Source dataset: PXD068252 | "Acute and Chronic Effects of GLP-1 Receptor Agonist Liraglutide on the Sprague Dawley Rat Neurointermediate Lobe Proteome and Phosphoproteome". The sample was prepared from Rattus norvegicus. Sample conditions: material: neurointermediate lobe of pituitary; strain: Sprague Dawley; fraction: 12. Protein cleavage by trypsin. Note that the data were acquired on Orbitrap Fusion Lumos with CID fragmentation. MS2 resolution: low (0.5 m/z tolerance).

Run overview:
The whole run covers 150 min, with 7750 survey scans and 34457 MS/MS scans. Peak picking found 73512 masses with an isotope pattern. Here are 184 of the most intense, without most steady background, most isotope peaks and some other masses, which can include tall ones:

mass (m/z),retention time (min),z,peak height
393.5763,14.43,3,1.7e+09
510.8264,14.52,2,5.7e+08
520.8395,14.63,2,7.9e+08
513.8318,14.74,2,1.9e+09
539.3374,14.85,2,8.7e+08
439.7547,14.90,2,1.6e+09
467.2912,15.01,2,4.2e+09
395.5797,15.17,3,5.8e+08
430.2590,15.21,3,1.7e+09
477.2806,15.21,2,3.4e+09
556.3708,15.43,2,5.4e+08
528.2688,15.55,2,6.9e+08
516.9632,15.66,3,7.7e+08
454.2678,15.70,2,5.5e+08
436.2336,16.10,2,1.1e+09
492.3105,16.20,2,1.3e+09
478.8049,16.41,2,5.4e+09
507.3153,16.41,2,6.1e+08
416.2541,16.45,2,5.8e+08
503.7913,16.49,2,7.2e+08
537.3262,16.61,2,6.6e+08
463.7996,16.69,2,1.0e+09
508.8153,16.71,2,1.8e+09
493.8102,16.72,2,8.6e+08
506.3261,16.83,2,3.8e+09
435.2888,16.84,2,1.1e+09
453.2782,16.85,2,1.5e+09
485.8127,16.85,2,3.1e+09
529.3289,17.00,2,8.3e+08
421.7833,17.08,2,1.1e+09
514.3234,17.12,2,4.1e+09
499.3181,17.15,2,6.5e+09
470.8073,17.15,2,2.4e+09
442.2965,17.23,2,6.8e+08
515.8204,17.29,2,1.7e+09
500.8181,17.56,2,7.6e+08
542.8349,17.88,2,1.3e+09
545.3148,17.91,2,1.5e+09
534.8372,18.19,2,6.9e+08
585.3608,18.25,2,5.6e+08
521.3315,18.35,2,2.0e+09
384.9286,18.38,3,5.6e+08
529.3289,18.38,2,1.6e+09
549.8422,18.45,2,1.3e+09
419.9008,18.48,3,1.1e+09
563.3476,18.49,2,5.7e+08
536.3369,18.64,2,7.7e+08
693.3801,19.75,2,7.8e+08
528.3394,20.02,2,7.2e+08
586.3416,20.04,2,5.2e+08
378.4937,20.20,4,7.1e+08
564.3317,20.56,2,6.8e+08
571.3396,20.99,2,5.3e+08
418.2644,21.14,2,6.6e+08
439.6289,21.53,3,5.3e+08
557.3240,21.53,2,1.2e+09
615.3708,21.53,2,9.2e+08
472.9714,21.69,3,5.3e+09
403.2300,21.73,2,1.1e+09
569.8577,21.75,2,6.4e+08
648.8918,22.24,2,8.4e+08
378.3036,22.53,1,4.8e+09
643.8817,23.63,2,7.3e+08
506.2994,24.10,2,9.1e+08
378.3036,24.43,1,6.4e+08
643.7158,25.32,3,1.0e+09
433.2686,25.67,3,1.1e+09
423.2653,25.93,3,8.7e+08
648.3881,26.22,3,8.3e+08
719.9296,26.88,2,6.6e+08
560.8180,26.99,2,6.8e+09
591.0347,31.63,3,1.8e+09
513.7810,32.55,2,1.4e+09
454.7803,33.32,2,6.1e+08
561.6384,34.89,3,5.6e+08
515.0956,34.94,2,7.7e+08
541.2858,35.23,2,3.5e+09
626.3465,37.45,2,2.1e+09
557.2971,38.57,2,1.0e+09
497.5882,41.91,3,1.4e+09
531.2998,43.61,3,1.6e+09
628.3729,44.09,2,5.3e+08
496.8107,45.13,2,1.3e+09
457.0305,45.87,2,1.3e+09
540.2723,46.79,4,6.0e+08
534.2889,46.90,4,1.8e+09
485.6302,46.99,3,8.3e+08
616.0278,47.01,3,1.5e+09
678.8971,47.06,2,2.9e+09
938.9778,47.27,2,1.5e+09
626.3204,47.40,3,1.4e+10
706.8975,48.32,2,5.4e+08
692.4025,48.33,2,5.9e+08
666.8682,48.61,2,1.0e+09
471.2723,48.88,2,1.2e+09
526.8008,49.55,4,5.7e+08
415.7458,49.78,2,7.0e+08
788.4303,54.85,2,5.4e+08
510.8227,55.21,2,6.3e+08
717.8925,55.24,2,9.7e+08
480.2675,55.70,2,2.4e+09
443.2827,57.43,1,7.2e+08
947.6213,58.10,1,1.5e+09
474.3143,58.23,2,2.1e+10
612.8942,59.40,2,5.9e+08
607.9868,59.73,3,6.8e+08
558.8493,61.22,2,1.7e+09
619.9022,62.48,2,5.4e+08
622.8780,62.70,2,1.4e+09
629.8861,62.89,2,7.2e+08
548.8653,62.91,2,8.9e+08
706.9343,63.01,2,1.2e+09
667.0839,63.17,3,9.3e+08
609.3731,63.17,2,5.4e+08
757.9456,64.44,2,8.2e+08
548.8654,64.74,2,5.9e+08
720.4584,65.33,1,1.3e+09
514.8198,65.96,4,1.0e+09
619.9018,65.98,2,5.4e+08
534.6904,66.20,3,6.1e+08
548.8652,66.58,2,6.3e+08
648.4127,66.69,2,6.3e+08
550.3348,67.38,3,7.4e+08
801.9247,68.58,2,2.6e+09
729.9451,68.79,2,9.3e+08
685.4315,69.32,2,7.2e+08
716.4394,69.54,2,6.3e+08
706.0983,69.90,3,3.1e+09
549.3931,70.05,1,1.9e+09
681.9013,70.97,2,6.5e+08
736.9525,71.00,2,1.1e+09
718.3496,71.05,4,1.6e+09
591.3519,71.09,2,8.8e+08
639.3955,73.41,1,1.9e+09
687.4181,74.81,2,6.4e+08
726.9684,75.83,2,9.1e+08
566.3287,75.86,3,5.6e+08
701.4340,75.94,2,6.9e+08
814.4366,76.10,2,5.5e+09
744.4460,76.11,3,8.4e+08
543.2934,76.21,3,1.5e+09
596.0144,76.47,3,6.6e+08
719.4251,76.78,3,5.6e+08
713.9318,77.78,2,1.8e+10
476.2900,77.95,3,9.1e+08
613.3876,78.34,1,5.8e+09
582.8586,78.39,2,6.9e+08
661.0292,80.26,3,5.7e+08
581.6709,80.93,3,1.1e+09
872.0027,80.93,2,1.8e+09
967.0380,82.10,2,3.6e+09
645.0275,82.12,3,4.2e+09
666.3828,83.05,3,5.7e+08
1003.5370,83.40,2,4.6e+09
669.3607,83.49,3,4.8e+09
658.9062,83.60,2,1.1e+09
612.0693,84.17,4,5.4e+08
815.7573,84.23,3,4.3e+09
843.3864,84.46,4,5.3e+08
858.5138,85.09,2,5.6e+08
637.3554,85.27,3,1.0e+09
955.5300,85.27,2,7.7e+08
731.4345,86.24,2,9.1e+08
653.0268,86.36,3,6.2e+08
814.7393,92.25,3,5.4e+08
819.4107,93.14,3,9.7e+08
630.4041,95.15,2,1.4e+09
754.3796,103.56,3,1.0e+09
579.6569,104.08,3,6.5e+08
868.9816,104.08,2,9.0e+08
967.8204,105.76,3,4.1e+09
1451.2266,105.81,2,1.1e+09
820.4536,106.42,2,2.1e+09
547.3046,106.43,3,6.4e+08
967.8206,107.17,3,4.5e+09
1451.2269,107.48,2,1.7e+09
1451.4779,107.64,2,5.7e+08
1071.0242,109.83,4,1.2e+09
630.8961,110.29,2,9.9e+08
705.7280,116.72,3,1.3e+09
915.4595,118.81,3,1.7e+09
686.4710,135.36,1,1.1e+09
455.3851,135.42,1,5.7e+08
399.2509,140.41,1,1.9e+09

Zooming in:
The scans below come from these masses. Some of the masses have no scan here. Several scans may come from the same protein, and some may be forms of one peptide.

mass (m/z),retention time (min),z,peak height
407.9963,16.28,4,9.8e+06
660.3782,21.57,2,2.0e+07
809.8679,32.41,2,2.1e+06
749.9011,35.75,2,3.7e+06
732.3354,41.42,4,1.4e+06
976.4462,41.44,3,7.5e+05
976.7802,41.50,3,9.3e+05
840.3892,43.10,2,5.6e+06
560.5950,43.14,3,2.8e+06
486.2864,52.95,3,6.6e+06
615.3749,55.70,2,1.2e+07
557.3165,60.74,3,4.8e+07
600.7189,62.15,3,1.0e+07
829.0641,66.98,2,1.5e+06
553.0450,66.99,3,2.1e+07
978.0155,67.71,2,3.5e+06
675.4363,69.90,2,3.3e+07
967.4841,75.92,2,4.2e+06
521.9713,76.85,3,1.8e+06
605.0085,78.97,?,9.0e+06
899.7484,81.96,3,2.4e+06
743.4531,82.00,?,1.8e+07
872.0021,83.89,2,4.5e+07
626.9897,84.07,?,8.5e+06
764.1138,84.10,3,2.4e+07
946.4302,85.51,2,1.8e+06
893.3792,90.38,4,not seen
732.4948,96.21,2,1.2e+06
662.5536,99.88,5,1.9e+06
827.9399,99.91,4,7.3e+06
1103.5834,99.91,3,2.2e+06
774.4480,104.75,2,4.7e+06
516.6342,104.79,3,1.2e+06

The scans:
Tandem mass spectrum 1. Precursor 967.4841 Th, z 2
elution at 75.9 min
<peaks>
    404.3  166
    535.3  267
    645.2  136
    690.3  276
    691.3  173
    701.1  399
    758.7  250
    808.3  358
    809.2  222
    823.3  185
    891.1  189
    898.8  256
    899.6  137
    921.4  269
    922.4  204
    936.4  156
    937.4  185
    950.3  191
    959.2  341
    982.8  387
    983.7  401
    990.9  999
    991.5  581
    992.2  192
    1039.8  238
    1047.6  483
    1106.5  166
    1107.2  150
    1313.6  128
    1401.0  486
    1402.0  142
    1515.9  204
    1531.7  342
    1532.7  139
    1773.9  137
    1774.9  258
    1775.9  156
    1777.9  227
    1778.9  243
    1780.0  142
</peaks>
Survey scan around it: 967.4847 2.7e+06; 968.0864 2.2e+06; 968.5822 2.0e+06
Peptide: [TMTpro]-VSMSSTSQGSNIFER, 60%
Source protein: Syndecan-4 (Sdc4, P34901), if the peptide is right
Interpreted peaks: {"y8": 950.3, "b1 +[TMTpro]-V": 404.3}

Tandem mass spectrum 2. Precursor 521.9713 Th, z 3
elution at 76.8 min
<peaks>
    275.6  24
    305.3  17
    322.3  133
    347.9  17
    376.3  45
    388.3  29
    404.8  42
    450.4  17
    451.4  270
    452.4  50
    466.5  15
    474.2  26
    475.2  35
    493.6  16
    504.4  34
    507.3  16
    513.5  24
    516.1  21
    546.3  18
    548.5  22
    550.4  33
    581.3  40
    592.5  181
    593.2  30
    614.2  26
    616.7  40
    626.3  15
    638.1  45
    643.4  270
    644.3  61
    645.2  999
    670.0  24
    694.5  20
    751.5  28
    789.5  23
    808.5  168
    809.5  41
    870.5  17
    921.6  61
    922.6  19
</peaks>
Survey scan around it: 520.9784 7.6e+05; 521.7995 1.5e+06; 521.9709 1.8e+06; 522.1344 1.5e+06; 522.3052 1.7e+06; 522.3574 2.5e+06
Peptide: [TMTpro]-LYLGGLPAHYR, 99%
Source protein: Basement membrane-specific heparan sulfate proteoglycan core protein (Lama1, D4A409)
Interpreted peaks: {"y3 +HYR": 475.2, "y4 +A": 546.3, "y5 +P": 643.4, "y5^2": 322.3, "y8 +GGL": 870.5, "b2 +[TMTpro]-LY": 581.3, "b3 +L": 694.5, "b4 +G": 751.5, "b5 +G": 808.5, "b5^2": 404.8, "b6 +L": 921.6, "y5 isotope": 644.3, "b5 isotope": 809.5, "b6 isotope": 922.6}

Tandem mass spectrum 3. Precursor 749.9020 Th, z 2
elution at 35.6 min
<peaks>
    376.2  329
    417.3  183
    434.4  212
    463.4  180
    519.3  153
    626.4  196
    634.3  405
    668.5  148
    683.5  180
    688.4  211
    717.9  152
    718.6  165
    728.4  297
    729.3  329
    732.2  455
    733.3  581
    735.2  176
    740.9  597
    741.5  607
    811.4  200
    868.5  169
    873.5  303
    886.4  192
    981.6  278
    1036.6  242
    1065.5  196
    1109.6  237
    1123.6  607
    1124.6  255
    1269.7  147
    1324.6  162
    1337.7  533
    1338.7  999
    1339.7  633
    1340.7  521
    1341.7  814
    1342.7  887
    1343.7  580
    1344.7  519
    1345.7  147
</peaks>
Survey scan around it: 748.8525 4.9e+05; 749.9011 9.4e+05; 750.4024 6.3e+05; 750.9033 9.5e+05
Peptide: [TMTpro]-ASYGQGLQQSR, 99%
Source protein: Basement membrane-specific heparan sulfate proteoglycan core protein (Lama1, D4A409)
Interpreted peaks: {"y6": 688.4, "y8 +GQ": 873.5, "y9 +Y": 1036.6, "y10 +S": 1123.6, "b1 +[TMTpro]-A": 376.2, "b2 +S": 463.4, "b3 +Y": 626.4, "b4 +G": 683.5, "b5 +Q": 811.4, "b6 +G": 868.5, "b7 +L": 981.6, "b8 +Q": 1109.6, "b10 +QS": 1324.6, "parent-H2O^2": 740.9, "y10 isotope": 1124.6}

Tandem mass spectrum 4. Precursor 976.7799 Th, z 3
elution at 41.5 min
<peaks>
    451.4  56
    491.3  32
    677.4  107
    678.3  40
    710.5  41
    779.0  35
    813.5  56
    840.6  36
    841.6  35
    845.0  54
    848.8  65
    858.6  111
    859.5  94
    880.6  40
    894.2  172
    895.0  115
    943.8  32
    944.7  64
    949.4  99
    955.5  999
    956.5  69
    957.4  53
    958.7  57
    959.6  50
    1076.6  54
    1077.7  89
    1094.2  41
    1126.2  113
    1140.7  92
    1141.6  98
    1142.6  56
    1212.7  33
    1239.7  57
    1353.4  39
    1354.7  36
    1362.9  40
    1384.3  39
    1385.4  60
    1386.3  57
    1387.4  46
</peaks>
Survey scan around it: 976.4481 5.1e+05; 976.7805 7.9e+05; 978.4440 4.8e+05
Peptide: [TMTpro]-GEGEPC[Carbamidomethyl]GGGAAGGGHC[Carbamidomethyl]AP[Oxidation]GMEC[Carbamidomethyl]VK[TMTpro] as its M+2 isotope, 50%; [TMTpro]-GEGEPC[Carbamidomethyl]GGGAAGGGHC[Carbamidomethyl]APGM[Oxidation]EC[Carbamidomethyl]VK[TMTpro] as its M+2 isotope, 35%
Source protein: Insulin-like growth factor-binding protein 7 (Igfbp7, Q5RJM3)
Interpreted peaks for the leading candidate: {"y1 +K[TMTpro]": 451.4, "y3 +C[Carbamidomethyl]V": 710.5, "y7": 1140.7, "y13^2": 840.6, "b2 +[TMTpro]-GE": 491.3, "b4 +GE": 677.4, "b16^2": 858.6, "b17^2 +A": 894.2, "y9-NH3": 1354.7, "b4 isotope": 678.3}

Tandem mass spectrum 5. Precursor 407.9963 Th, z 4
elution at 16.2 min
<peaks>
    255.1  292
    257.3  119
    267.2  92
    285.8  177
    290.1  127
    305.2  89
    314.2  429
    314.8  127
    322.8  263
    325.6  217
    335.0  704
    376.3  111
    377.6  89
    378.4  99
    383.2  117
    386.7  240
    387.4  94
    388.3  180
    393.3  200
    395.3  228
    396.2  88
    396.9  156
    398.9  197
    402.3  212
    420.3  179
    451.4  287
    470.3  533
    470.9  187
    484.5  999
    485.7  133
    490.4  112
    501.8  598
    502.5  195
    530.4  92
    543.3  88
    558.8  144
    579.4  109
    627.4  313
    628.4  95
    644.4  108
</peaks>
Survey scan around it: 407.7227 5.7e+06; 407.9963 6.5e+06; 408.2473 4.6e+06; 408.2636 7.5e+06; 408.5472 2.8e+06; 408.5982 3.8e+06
Peptide: [TMTpro]-AHGK[TMTpro]PFAHR, 98%
Source protein: Delta-1-pyrroline-5-carboxylate synthase (Aldh18a1, A0A8I6AAN3)
Interpreted peaks: {"y3 +AHR": 383.2, "y5^2 +PF": 314.2, "y7^2 +GK[TMTpro]": 558.8, "b1 +[TMTpro]-A": 376.3, "b3^2 +HG": 285.8, "b4^2 +K[TMTpro]": 501.8, "b4^3": 335.0, "y4 or y6^2": 530.4, "y5 or y8^2": 627.4}

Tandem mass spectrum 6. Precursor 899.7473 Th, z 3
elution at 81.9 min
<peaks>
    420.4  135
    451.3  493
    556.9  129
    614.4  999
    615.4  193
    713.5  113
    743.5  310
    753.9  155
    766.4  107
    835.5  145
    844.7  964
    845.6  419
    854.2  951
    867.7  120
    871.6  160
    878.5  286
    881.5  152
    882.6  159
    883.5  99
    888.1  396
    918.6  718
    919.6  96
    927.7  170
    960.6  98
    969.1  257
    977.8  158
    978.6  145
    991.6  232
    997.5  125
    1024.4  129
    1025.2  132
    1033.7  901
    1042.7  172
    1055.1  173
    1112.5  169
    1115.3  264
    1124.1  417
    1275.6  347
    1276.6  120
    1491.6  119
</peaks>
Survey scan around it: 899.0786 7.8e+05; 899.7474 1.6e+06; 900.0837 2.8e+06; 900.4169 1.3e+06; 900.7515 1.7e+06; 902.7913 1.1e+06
Peptide: [TMTpro]-GQEM[Oxidation]C[Carbamidomethyl]ADYSENTFTEYK[TMTpro], 99%
Source protein: Vitamin D-binding protein (Gc, P04276)
Interpreted peaks: {"y1 +K[TMTpro]": 451.3, "y2 +Y": 614.4, "y3 +E": 743.5, "y4 +T": 844.7, "y5 +F": 991.6, "b4": 766.4, "b6 +C[Carbamidomethyl]A": 997.5, "b7 +D": 1112.5, "b7^2": 556.9, "b8 +Y": 1275.6, "b10 +SE": 1491.6, "b12^2 +NT": 854.2, "b13^2 +F": 927.7, "b14^2 +T": 977.8, "b15^2 +E": 1042.7, "b16^2 +Y": 1124.1, "b13-H2O^2": 918.6, "b14-H2O^2": 969.1, "b15-H2O^2": 1033.7, "b16-H2O^2": 1115.3, "y2 isotope": 615.4, "y4 isotope": 845.6, "b8 isotope": 1276.6}

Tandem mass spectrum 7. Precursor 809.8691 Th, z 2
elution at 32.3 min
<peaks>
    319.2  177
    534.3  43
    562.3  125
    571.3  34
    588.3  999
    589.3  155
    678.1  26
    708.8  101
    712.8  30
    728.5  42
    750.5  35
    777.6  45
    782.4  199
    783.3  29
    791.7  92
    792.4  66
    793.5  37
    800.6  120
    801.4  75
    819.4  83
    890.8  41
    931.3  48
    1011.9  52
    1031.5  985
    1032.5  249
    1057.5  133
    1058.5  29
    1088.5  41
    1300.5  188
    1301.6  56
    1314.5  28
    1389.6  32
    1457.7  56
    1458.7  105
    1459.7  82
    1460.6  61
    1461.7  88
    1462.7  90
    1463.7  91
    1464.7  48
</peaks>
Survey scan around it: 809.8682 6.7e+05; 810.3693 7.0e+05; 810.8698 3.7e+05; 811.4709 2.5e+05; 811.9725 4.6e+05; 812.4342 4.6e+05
Peptide: [TMTpro]-PC[Carbamidomethyl]PC[Carbamidomethyl]PDGPDSGR, 85%
Source protein: Laminin subunit beta-1 (Lamb1, A0A8I5ZQ25)
Interpreted peaks: {"y3 +SGR": 319.2, "y6 +GPD": 588.3, "y10": 1057.5, "b2 +[TMTpro]-PC[Carbamidomethyl]": 562.3, "b4 +PC[Carbamidomethyl]": 819.4, "b6 +PD": 1031.5, "b7 +G": 1088.5, "b9 +PD": 1300.5, "y6-NH3": 571.3, "y8-H2O": 782.4, "a2": 534.3, "y6 isotope": 589.3, "b6 isotope": 1032.5, "y10 isotope": 1058.5, "b9 isotope": 1301.6}

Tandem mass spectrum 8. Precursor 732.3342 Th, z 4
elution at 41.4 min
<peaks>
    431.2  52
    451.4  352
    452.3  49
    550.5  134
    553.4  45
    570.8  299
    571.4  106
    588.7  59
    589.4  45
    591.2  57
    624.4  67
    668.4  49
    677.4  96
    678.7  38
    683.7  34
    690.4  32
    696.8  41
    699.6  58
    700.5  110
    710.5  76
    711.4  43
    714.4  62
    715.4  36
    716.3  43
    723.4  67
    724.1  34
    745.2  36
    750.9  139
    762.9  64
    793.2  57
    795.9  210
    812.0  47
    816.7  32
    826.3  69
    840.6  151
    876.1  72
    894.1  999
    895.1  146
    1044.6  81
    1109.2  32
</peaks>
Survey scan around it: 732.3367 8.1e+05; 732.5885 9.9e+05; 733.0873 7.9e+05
Peptide: [TMTpro]-GEGEPC[Carbamidomethyl]GGGAAGGGHC[Carbamidomethyl]APGM[Oxidation]EC[Carbamidomethyl]VK[TMTpro], 90%
Source protein: Insulin-like growth factor-binding protein 7 (Igfbp7, Q5RJM3)
Interpreted peaks: {"y1 +K[TMTpro]": 451.4, "y2 +V": 550.5, "y3 +C[Carbamidomethyl]": 710.5, "y7^2": 570.8, "y12^2": 812.0, "y13^2 +G": 840.6, "y14^2 +A": 876.1, "y20^3": 750.9, "b4": 677.4, "b17^2": 894.1, "b20^2 +PGM[Oxidation]": 1044.6, "b21^2 +E": 1109.2, "y1 isotope": 452.3, "y3 isotope": 711.4}

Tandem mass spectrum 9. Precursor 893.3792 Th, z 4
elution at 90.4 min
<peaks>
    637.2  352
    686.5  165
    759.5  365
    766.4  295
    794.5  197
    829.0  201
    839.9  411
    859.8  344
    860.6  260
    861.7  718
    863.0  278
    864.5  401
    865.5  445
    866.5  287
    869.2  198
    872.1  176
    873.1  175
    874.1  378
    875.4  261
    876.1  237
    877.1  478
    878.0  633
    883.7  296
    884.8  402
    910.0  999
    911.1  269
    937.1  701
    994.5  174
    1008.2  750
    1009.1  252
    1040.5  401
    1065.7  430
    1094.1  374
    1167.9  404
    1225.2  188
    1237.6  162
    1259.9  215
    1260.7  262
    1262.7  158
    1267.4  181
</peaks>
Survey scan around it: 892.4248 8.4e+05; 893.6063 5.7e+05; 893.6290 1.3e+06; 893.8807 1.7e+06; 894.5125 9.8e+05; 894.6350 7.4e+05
Peptide: [TMTpro]-GNC[Carbamidomethyl]FC[Carbamidomethyl]YGHASEC[Carbamidomethyl]APVDGFNEEVEGMVHGH, 90%
Source protein: Laminin subunit beta-1 (Lamb1, A0A8I5ZQ25)
Interpreted peaks: {"y6": 637.2, "y7 +E": 766.4, "y8 +V": 865.5, "y9 +E": 994.5, "y11 +NE": 1237.6, "b9^2": 686.5, "b11^2 +SE": 794.5, "b13^2 +C[Carbamidomethyl]A": 910.0, "b15^2 +PV": 1008.2, "b16^2 +D": 1065.7, "b17^2 +G": 1094.1, "b18^2 +F": 1167.9, "y16^2 or y24^3": 877.1, "y8 isotope": 866.5}

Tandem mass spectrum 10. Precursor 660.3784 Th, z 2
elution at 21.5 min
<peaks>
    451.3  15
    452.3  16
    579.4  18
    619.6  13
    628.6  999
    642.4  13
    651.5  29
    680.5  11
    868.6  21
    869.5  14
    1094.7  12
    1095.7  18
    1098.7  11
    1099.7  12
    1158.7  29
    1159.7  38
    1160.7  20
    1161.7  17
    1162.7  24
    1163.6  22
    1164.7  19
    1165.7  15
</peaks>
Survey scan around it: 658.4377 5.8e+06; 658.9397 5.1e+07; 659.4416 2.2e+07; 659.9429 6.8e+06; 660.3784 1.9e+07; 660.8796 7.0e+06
Peptide: [TMTpro]-M[Oxidation]STTGAK[TMTpro], 90%
Source protein: Calpastatin (Cast, P27321)
Interpreted peaks: {"y1 +K[TMTpro]": 451.3, "y3 +GA": 579.4, "y6 +STT": 868.6, "b1 +[TMTpro]-M[Oxidation]": 452.3, "parent-H2O^2": 651.5}

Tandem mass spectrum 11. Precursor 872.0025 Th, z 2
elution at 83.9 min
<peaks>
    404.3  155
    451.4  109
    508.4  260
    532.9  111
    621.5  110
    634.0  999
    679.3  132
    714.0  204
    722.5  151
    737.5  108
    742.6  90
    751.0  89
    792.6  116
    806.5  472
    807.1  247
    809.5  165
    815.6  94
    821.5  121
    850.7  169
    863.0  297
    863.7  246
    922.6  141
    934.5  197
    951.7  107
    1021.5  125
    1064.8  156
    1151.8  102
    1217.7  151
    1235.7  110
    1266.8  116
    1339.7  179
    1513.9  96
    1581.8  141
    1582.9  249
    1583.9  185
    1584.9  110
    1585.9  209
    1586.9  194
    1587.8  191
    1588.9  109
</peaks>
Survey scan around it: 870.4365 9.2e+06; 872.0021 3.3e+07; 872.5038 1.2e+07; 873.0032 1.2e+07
Peptide: [TMTpro]-VC[Carbamidomethyl]QELSTLGK[TMTpro], 99%
Source protein: Vitamin D-binding protein (Gc, P04276)
Interpreted peaks: {"y1 +K[TMTpro]": 451.4, "y2 +G": 508.4, "y3 +L": 621.5, "y4 +T": 722.5, "y5 +S": 809.5, "y6 +L": 922.6, "y9 +C[Carbamidomethyl]QE": 1339.7, "b1 +[TMTpro]-V": 404.3, "b4 +C[Carbamidomethyl]QE": 821.5, "b5 +L": 934.5, "b6 +S": 1021.5, "b8 +TL": 1235.7, "b8-H2O": 1217.7, "parent-H2O^2": 863.0}

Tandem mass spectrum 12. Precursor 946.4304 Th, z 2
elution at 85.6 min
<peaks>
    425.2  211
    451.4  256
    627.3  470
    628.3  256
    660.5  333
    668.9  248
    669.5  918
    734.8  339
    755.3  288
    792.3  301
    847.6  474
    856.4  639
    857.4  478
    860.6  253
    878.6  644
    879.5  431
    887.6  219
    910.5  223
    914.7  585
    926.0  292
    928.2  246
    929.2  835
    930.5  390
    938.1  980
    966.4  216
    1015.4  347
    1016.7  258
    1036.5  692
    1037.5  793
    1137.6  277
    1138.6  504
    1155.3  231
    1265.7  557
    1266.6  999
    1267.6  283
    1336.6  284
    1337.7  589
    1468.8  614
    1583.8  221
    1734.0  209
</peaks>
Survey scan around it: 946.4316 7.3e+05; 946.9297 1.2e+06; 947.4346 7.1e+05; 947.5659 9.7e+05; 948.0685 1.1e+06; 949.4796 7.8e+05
Peptide: [TMTpro]-DLC[Carbamidomethyl]GQSATQAMDQY, 90%
Source protein: Vitamin D-binding protein (Gc, P04276)
Interpreted peaks: {"y3 +DQY": 425.2, "y5 +AM": 627.3, "y6 +Q": 755.3, "y7 +T": 856.4, "b5": 878.6, "b7 +SA": 1036.5, "b8 +T": 1137.6, "b9 +Q": 1265.7, "b10 +A": 1336.6, "y8-NH3": 910.5, "b5-H2O": 860.6, "y5 isotope": 628.3, "b5 isotope": 879.5}

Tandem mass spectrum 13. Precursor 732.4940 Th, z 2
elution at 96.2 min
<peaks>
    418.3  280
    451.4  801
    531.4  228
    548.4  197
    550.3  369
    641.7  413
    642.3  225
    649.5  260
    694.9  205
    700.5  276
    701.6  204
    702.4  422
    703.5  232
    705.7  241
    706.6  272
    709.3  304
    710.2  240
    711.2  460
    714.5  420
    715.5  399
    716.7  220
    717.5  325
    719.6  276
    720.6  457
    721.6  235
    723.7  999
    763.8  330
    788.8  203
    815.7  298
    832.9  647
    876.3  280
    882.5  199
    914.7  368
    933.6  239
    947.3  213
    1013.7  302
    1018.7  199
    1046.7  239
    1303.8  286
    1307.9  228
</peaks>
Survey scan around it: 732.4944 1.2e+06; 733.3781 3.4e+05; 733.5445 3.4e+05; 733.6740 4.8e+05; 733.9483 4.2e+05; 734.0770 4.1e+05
Peptide: [TMTpro]-LLGNLVVK[TMTpro], 99%
Source protein: Telomere length regulation protein TEL2 homolog (Telo2, D3ZQ30)
Interpreted peaks: {"y1 +K[TMTpro]": 451.4, "y2 +V": 550.3, "y3 +V": 649.5, "y6 +GNL": 933.6, "y7 +L": 1046.7, "b1 +[TMTpro]-L": 418.3, "b2 +L": 531.4, "b4 +GN": 702.4, "b5 +L": 815.7, "b6 +V": 914.7, "b7 +V": 1013.7, "parent-H2O^2": 723.7, "b4 isotope": 703.5}

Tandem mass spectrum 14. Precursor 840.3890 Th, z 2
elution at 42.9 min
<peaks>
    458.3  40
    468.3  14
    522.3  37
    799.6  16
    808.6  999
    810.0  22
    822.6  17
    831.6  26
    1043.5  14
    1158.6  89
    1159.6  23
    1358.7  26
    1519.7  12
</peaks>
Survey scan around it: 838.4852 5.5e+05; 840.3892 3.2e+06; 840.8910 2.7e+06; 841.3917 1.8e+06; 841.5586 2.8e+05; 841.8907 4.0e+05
Peptide: [TMTpro]-YC[Carbamidomethyl]SSQIDAEM[Oxidation]R, 90%
Source protein: Vitamin D-binding protein (Gc, P04276)
Interpreted peaks: {"y4": 522.3, "b1 +[TMTpro]-Y": 468.3, "b6": 1043.5, "b7 +D": 1158.6, "b9 +AE": 1358.7, "parent-H2O^2": 831.6, "b7 isotope": 1159.6}

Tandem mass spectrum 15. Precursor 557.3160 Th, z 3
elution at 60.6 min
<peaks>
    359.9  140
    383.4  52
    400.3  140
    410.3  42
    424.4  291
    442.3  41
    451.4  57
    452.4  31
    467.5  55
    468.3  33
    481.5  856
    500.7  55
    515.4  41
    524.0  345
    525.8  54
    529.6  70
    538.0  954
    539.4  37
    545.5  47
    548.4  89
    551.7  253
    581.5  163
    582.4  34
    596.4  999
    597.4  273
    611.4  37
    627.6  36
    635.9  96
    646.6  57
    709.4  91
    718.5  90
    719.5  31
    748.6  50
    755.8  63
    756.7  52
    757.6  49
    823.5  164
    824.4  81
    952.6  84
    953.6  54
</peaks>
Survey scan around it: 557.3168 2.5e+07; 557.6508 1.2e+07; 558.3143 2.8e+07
Peptide: [TMTpro]-YLHENLPVPQR, 99%
Source protein: Delta-1-pyrroline-5-carboxylate synthase (Aldh18a1, A0A8I6AAN3)
Interpreted peaks: {"y3 +PQR": 400.3, "y5 +PV": 596.4, "y6 +L": 709.4, "y7 +N": 823.5, "y8 +E": 952.6, "y9^2 +H": 545.5, "b2 +[TMTpro]-YL": 581.5, "b3 +H": 718.5, "b3^2": 359.9, "b4^2 +E": 424.4, "b5^2 +N": 481.5, "b6^2 +L": 538.0, "b8^2 +PV": 635.9, "b10^2 +PQ": 748.6, "parent-H2O^3": 551.7, "b2 isotope": 582.4, "y5 isotope": 597.4, "b3 isotope": 719.5, "y7 isotope": 824.4, "y8 isotope": 953.6}

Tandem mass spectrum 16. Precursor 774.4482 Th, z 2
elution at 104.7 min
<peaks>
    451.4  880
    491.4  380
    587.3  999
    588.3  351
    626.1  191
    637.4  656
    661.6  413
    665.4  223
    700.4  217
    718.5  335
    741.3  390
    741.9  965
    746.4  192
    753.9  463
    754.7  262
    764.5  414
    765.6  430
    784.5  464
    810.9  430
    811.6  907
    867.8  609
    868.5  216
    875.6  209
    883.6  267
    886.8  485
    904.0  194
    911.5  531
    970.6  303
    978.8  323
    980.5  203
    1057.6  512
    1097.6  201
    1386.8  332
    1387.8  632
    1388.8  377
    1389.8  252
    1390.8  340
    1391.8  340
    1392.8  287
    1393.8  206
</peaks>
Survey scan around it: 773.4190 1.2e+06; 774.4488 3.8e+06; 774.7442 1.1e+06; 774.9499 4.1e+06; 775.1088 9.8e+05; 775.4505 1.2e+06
Peptide: [TMTpro]-WSSVFWK[TMTpro], 99%
Source protein: Vesicular membrane protein p24 (Predicted), isoform CRA_a (Nrsn1, A6KLD9)
Interpreted peaks: {"y1 +K[TMTpro]": 451.4, "y3 +FW": 784.5, "y4 +V": 883.6, "y5 +S": 970.6, "y6 +S": 1057.6, "b1 +[TMTpro]-W": 491.4, "b3 +SS": 665.4, "b4 +V": 764.5, "b5 +F": 911.5, "b6 +W": 1097.6, "b4-H2O": 746.4, "y2 or a3": 637.4, "parent-H2O^2": 765.6}

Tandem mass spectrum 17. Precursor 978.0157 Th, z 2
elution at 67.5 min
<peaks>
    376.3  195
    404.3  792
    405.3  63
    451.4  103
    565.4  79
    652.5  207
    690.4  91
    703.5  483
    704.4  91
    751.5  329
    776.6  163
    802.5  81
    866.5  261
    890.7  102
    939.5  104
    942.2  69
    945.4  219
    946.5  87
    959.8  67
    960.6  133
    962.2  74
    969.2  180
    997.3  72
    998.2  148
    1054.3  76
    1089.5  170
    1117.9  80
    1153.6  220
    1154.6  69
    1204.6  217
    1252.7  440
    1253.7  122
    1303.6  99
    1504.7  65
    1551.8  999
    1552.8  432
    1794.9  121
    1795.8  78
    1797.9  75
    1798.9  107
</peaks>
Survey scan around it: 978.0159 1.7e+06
Peptide: [TMTpro]-VPSDVGDDDVSNK[TMTpro], 99%
Source protein: Syndecan-4 (Sdc4, P34901)
Interpreted peaks: {"y1 +K[TMTpro]": 451.4, "y2 +N": 565.4, "y3 +S": 652.5, "y4 +V": 751.5, "y5 +D": 866.5, "y8 +GDD": 1153.6, "y9 +V": 1252.7, "y12 +PSD": 1551.8, "y12^2": 776.6, "b1 +[TMTpro]-V": 404.3, "b4 +PSD": 703.5, "b5 +V": 802.5, "b8 +GDD": 1089.5, "b9 +D": 1204.6, "b10 +V": 1303.6, "b12 +SN": 1504.7, "a1": 376.3, "parent-H2O^2": 969.2, "b1 isotope": 405.3, "b4 isotope": 704.4, "y8 isotope": 1154.6, "y9 isotope": 1253.7, "y12 isotope": 1552.8}

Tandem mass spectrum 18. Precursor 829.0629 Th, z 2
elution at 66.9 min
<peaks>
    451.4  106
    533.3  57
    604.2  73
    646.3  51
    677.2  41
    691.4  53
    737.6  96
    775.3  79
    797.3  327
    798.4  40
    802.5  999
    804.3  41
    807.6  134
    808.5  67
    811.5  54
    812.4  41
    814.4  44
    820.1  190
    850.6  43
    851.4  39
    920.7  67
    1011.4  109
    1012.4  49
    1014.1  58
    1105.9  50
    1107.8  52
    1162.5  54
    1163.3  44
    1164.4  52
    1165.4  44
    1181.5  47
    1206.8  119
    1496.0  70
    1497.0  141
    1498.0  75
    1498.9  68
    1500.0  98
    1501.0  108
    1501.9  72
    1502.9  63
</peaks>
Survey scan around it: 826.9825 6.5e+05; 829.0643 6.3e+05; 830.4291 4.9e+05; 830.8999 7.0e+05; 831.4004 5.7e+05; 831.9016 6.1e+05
Peptide: [TMTpro]-K[TMTpro]LGSLVK[TMTpro], 95%
Source protein: BRO1 domain-containing protein BROX (Brox, Q4V8K5)
Interpreted peaks: {"y1 +K[TMTpro]": 451.4, "y5": 807.6, "y6 +L": 920.7, "b1 +[TMTpro]-K[TMTpro]": 737.6, "b2 +L": 850.6, "b5 +GSL": 1107.8, "b6 +V": 1206.8, "y2-NH3": 533.3, "parent-H2O^2": 820.1, "y5 isotope": 808.5}

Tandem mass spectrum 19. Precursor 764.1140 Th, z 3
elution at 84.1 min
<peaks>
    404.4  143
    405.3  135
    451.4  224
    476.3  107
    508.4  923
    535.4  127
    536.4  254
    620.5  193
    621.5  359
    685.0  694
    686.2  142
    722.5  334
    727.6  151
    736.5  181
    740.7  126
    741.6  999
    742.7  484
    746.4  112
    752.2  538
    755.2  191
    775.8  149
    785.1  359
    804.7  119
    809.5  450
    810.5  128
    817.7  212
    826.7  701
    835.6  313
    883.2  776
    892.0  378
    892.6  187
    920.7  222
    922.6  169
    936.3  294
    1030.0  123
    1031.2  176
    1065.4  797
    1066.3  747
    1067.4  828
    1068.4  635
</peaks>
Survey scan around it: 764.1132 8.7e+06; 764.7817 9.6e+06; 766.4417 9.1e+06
Against scan 11, the neutral mass is about 547.33 Da heavier. Recurring here: that scan's y1, y2, y3, y4, y5 and y6.
Peptide: [TMTpro]-DK[TMTpro]VC[Carbamidomethyl]QELSTLGK[TMTpro], 99%
Source protein: Vitamin D-binding protein (Gc, P04276)
Interpreted peaks: {"y1 +K[TMTpro]": 451.4, "y2 +G": 508.4, "y3 +L": 621.5, "y4 +T": 722.5, "y5 +S": 809.5, "y6 +L": 922.6, "y11^2": 936.3, "b3^2 +[TMTpro]-DK[TMTpro]V": 476.3, "b5^2 +C[Carbamidomethyl]Q": 620.5, "b6^2 +E": 685.0, "b7^2 +L": 741.6, "b8^2 +S": 785.1, "b9^2 +T": 835.6, "b10^2 +L": 892.0, "b11^2 +G": 920.7, "b9-H2O^2": 826.7, "b10-H2O^2": 883.2, "y5 isotope": 810.5}

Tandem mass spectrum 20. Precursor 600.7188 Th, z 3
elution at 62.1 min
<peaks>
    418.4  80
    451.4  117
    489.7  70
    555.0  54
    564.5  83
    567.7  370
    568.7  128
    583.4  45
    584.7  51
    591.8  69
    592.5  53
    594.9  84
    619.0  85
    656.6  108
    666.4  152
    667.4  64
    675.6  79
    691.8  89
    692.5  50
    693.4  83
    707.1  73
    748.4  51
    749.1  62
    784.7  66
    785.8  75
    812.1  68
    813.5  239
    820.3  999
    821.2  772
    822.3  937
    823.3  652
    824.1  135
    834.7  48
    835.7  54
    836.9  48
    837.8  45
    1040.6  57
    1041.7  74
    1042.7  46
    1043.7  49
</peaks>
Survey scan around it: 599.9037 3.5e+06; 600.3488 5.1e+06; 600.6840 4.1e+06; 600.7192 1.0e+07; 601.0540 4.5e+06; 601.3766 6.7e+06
Peptide: [TMTpro]-LAGK[TMTpro]EELK[TMTpro], 98%
Source protein: Myosin light chain kinase, smooth muscle (Mylk, D3ZFU9)
Interpreted peaks: {"y1 +K[TMTpro]": 451.4, "y2 +L": 564.5, "y3 +E": 693.4, "y6^2 +GK[TMTpro]E": 656.6, "y7^2 +A": 691.8, "b1 +[TMTpro]-L": 418.4, "b7-H2O^2": 666.4, "b6^2 or y5-H2O^2": 619.0, "parent-H2O^3": 594.9}

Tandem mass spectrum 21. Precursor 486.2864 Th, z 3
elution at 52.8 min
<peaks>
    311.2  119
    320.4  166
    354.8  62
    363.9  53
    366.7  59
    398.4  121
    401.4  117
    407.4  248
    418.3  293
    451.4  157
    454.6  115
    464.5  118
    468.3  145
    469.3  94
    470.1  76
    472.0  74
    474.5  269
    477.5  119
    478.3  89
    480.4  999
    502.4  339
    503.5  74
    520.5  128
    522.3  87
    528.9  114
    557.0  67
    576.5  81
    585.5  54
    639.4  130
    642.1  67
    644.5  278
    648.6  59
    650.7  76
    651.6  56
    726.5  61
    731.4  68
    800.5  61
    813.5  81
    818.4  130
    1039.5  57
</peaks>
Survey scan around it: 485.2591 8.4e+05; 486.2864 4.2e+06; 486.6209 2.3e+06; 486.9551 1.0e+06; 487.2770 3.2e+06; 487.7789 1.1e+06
Peptide: [TMTpro]-LPESSHTLLR, 99%
Source protein: Tubulin-specific chaperone D (Tbcd, A0A8I5ZJB6)
Interpreted peaks: {"y3 +LLR": 401.4, "y4 +T": 502.4, "y5 +H": 639.4, "y5^2": 320.4, "y6 +S": 726.5, "y6^2": 363.9, "y7 +S": 813.5, "y7^2": 407.4, "y8^2 +E": 472.0, "y9 +P": 1039.5, "y9^2": 520.5, "b1 +[TMTpro]-L": 418.3, "b3 +PE": 644.5, "b4 +S": 731.4, "b5 +S": 818.4, "b7^2 +HT": 528.9, "b8^2 +L": 585.5, "b9^2 +L": 642.1, "y5-H2O^2": 311.2, "y6-H2O^2": 354.8, "y7-H2O^2": 398.4, "b5-H2O": 800.5, "b8-H2O^2": 576.5, "parent-H2O^3": 480.4, "y4 isotope": 503.5}

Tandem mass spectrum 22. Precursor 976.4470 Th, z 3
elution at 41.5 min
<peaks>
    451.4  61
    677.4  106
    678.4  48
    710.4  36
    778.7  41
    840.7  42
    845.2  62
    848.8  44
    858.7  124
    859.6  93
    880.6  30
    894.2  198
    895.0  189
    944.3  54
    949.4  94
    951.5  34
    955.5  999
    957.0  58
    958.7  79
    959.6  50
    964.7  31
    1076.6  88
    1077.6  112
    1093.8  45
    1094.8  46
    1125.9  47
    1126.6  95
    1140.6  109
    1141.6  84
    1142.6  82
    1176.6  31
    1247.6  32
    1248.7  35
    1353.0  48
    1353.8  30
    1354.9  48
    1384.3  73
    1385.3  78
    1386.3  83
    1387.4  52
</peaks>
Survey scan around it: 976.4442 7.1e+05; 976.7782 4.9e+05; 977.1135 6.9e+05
Peptide: [TMTpro]-GEGEPC[Carbamidomethyl]GGGAAGGGHC[Carbamidomethyl]AP[Oxidation]GMEC[Carbamidomethyl]VK[TMTpro] as its M+1 isotope, 50%; [TMTpro]-GEGEPC[Carbamidomethyl]GGGAAGGGHC[Carbamidomethyl]APGM[Oxidation]EC[Carbamidomethyl]VK[TMTpro] as its M+1 isotope, 40%
Source protein: Insulin-like growth factor-binding protein 7 (Igfbp7, Q5RJM3)
Interpreted peaks for the leading candidate: {"y1 +K[TMTpro]": 451.4, "y3 +C[Carbamidomethyl]V": 710.4, "y7": 1140.6, "y13^2": 840.7, "y20^2": 1125.9, "b4": 677.4, "b10": 1176.6, "b11 +A": 1247.6, "b15^2": 778.7, "b16^2 +C[Carbamidomethyl]": 858.7, "b17^2 +A": 894.2, "b4 isotope": 678.4, "y7 isotope": 1141.6}

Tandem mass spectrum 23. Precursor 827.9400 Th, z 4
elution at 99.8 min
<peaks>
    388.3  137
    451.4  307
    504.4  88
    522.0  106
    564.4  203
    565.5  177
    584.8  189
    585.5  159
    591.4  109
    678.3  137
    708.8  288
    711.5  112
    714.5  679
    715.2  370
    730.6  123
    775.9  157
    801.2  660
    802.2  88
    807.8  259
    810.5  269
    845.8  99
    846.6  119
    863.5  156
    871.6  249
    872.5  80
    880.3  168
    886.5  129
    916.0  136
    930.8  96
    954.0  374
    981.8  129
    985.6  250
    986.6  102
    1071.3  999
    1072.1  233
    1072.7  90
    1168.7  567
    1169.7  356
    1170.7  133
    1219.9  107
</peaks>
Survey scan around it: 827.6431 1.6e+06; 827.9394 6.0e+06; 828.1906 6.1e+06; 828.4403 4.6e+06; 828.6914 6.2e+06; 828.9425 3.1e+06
Peptide: [TMTpro]-SYLSMVGSC[Carbamidomethyl]C[Carbamidomethyl]TSAK[TMTpro]PTVC[Carbamidomethyl]FLK[TMTpro], 99%
Source protein: Vitamin D-binding protein (Gc, P04276)
Interpreted peaks: {"y1 +K[TMTpro]": 451.4, "y2 +L": 564.4, "y3 +F": 711.5, "y4 +C[Carbamidomethyl]": 871.6, "y7 +PTV": 1168.7, "y8^2 +K[TMTpro]": 801.2, "y10^2 +SA": 880.3, "y11^2 +T": 930.8, "b5": 886.5, "b6 +V": 985.6, "b11^2": 775.9, "b14^2 +SAK[TMTpro]": 1071.3, "b17^2 +PTV": 1219.9, "b12-H2O^2": 810.5, "y4 isotope": 872.5, "b6 isotope": 986.6, "y7 isotope": 1169.7}

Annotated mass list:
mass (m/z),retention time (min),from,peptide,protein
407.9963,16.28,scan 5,[TMTpro]-AHGK[TMTpro]PFAHR,Aldh18a1
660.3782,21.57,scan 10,[TMTpro]-M[Oxidation]STTGAK[TMTpro],Cast
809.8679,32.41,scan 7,[TMTpro]-PC[Carbamidomethyl]PC[Carbamidomethyl]PDGPDSGR,Lamb1
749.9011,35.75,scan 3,[TMTpro]-ASYGQGLQQSR,Lama1
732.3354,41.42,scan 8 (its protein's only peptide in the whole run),[TMTpro]-GEGEPC[Carbamidomethyl]GGGAAGGGHC[Carbamidomethyl]APGM[Oxidation]EC[Carbamidomethyl]VK[TMTpro],Igfbp7 (rests on one peptide)
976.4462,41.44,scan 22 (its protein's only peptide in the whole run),[TMTpro]-GEGEPC[Carbamidomethyl]GGGAAGGGHC[Carbamidomethyl]AP[Oxidation]GMEC[Carbamidomethyl]VK[TMTpro] as its M+1 isotope (site uncertain),Igfbp7 (rests on one peptide)
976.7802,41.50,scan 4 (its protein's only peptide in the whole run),[TMTpro]-GEGEPC[Carbamidomethyl]GGGAAGGGHC[Carbamidomethyl]AP[Oxidation]GMEC[Carbamidomethyl]VK[TMTpro] as its M+2 isotope (site uncertain),Igfbp7 (rests on one peptide)
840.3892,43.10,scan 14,[TMTpro]-YC[Carbamidomethyl]SSQIDAEM[Oxidation]R,Gc
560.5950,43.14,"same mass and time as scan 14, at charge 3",[TMTpro]-YC[Carbamidomethyl]SSQIDAEM[Oxidation]R,Gc
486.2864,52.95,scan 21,[TMTpro]-LPESSHTLLR,Tbcd
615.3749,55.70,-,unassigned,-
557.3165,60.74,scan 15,[TMTpro]-YLHENLPVPQR,Aldh18a1
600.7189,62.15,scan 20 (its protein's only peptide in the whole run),[TMTpro]-LAGK[TMTpro]EELK[TMTpro],Mylk (rests on one peptide)
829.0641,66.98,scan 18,[TMTpro]-K[TMTpro]LGSLVK[TMTpro],Brox
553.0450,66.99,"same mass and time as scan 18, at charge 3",[TMTpro]-K[TMTpro]LGSLVK[TMTpro],Brox
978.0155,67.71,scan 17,[TMTpro]-VPSDVGDDDVSNK[TMTpro],Sdc4
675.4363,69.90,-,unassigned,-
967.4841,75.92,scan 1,[TMTpro]-VSMSSTSQGSNIFER (uncertain),"Sdc4, if the peptide is right"
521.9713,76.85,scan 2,[TMTpro]-LYLGGLPAHYR,Lama1
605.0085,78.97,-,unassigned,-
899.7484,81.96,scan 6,[TMTpro]-GQEM[Oxidation]C[Carbamidomethyl]ADYSENTFTEYK[TMTpro],Gc
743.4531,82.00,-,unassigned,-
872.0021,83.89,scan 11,[TMTpro]-VC[Carbamidomethyl]QELSTLGK[TMTpro],Gc
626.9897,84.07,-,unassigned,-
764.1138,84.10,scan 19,[TMTpro]-DK[TMTpro]VC[Carbamidomethyl]QELSTLGK[TMTpro],Gc
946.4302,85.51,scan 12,[TMTpro]-DLC[Carbamidomethyl]GQSATQAMDQY,Gc
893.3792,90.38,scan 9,[TMTpro]-GNC[Carbamidomethyl]FC[Carbamidomethyl]YGHASEC[Carbamidomethyl]APVDGFNEEVEGMVHGH,Lamb1
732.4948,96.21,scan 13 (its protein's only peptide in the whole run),[TMTpro]-LLGNLVVK[TMTpro],Telo2 (rests on one peptide)
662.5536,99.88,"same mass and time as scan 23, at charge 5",[TMTpro]-SYLSMVGSC[Carbamidomethyl]C[Carbamidomethyl]TSAK[TMTpro]PTVC[Carbamidomethyl]FLK[TMTpro],Gc
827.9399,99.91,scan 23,[TMTpro]-SYLSMVGSC[Carbamidomethyl]C[Carbamidomethyl]TSAK[TMTpro]PTVC[Carbamidomethyl]FLK[TMTpro],Gc
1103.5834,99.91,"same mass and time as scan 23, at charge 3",[TMTpro]-SYLSMVGSC[Carbamidomethyl]C[Carbamidomethyl]TSAK[TMTpro]PTVC[Carbamidomethyl]FLK[TMTpro],Gc
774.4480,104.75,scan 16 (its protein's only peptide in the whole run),[TMTpro]-WSSVFWK[TMTpro],Nrsn1 (rests on one peptide)
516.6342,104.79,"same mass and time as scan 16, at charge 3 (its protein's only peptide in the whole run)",[TMTpro]-WSSVFWK[TMTpro],Nrsn1 (rests on one peptide)

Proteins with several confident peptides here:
- Scans 2 and 3: 2 peptides of Basement membrane-specific heparan sulfate proteoglycan core protein (Lama1, D4A409). These scans cover residues 1331-1341 and 2844-2854 of its 3083 residues.
- Scans 5 and 15: 2 peptides of Delta-1-pyrroline-5-carboxylate synthase (Aldh18a1, A0A8I6AAN3). These scans cover residues 56-64 and 782-792 of its 795 residues.
- Scans 6, 11, 12, 14, 19 and 23: 6 peptides of Vitamin D-binding protein (Gc, P04276). These scans cover residues 26-37, 181-201, 333-346, 403-419 and 461-471 of its 476 residues.
- Scans 7 and 9: 2 peptides of Laminin subunit beta-1 (Lamb1, A0A8I5ZQ25). These scans cover residues 317-345 and 964-975 of its 1834 residues.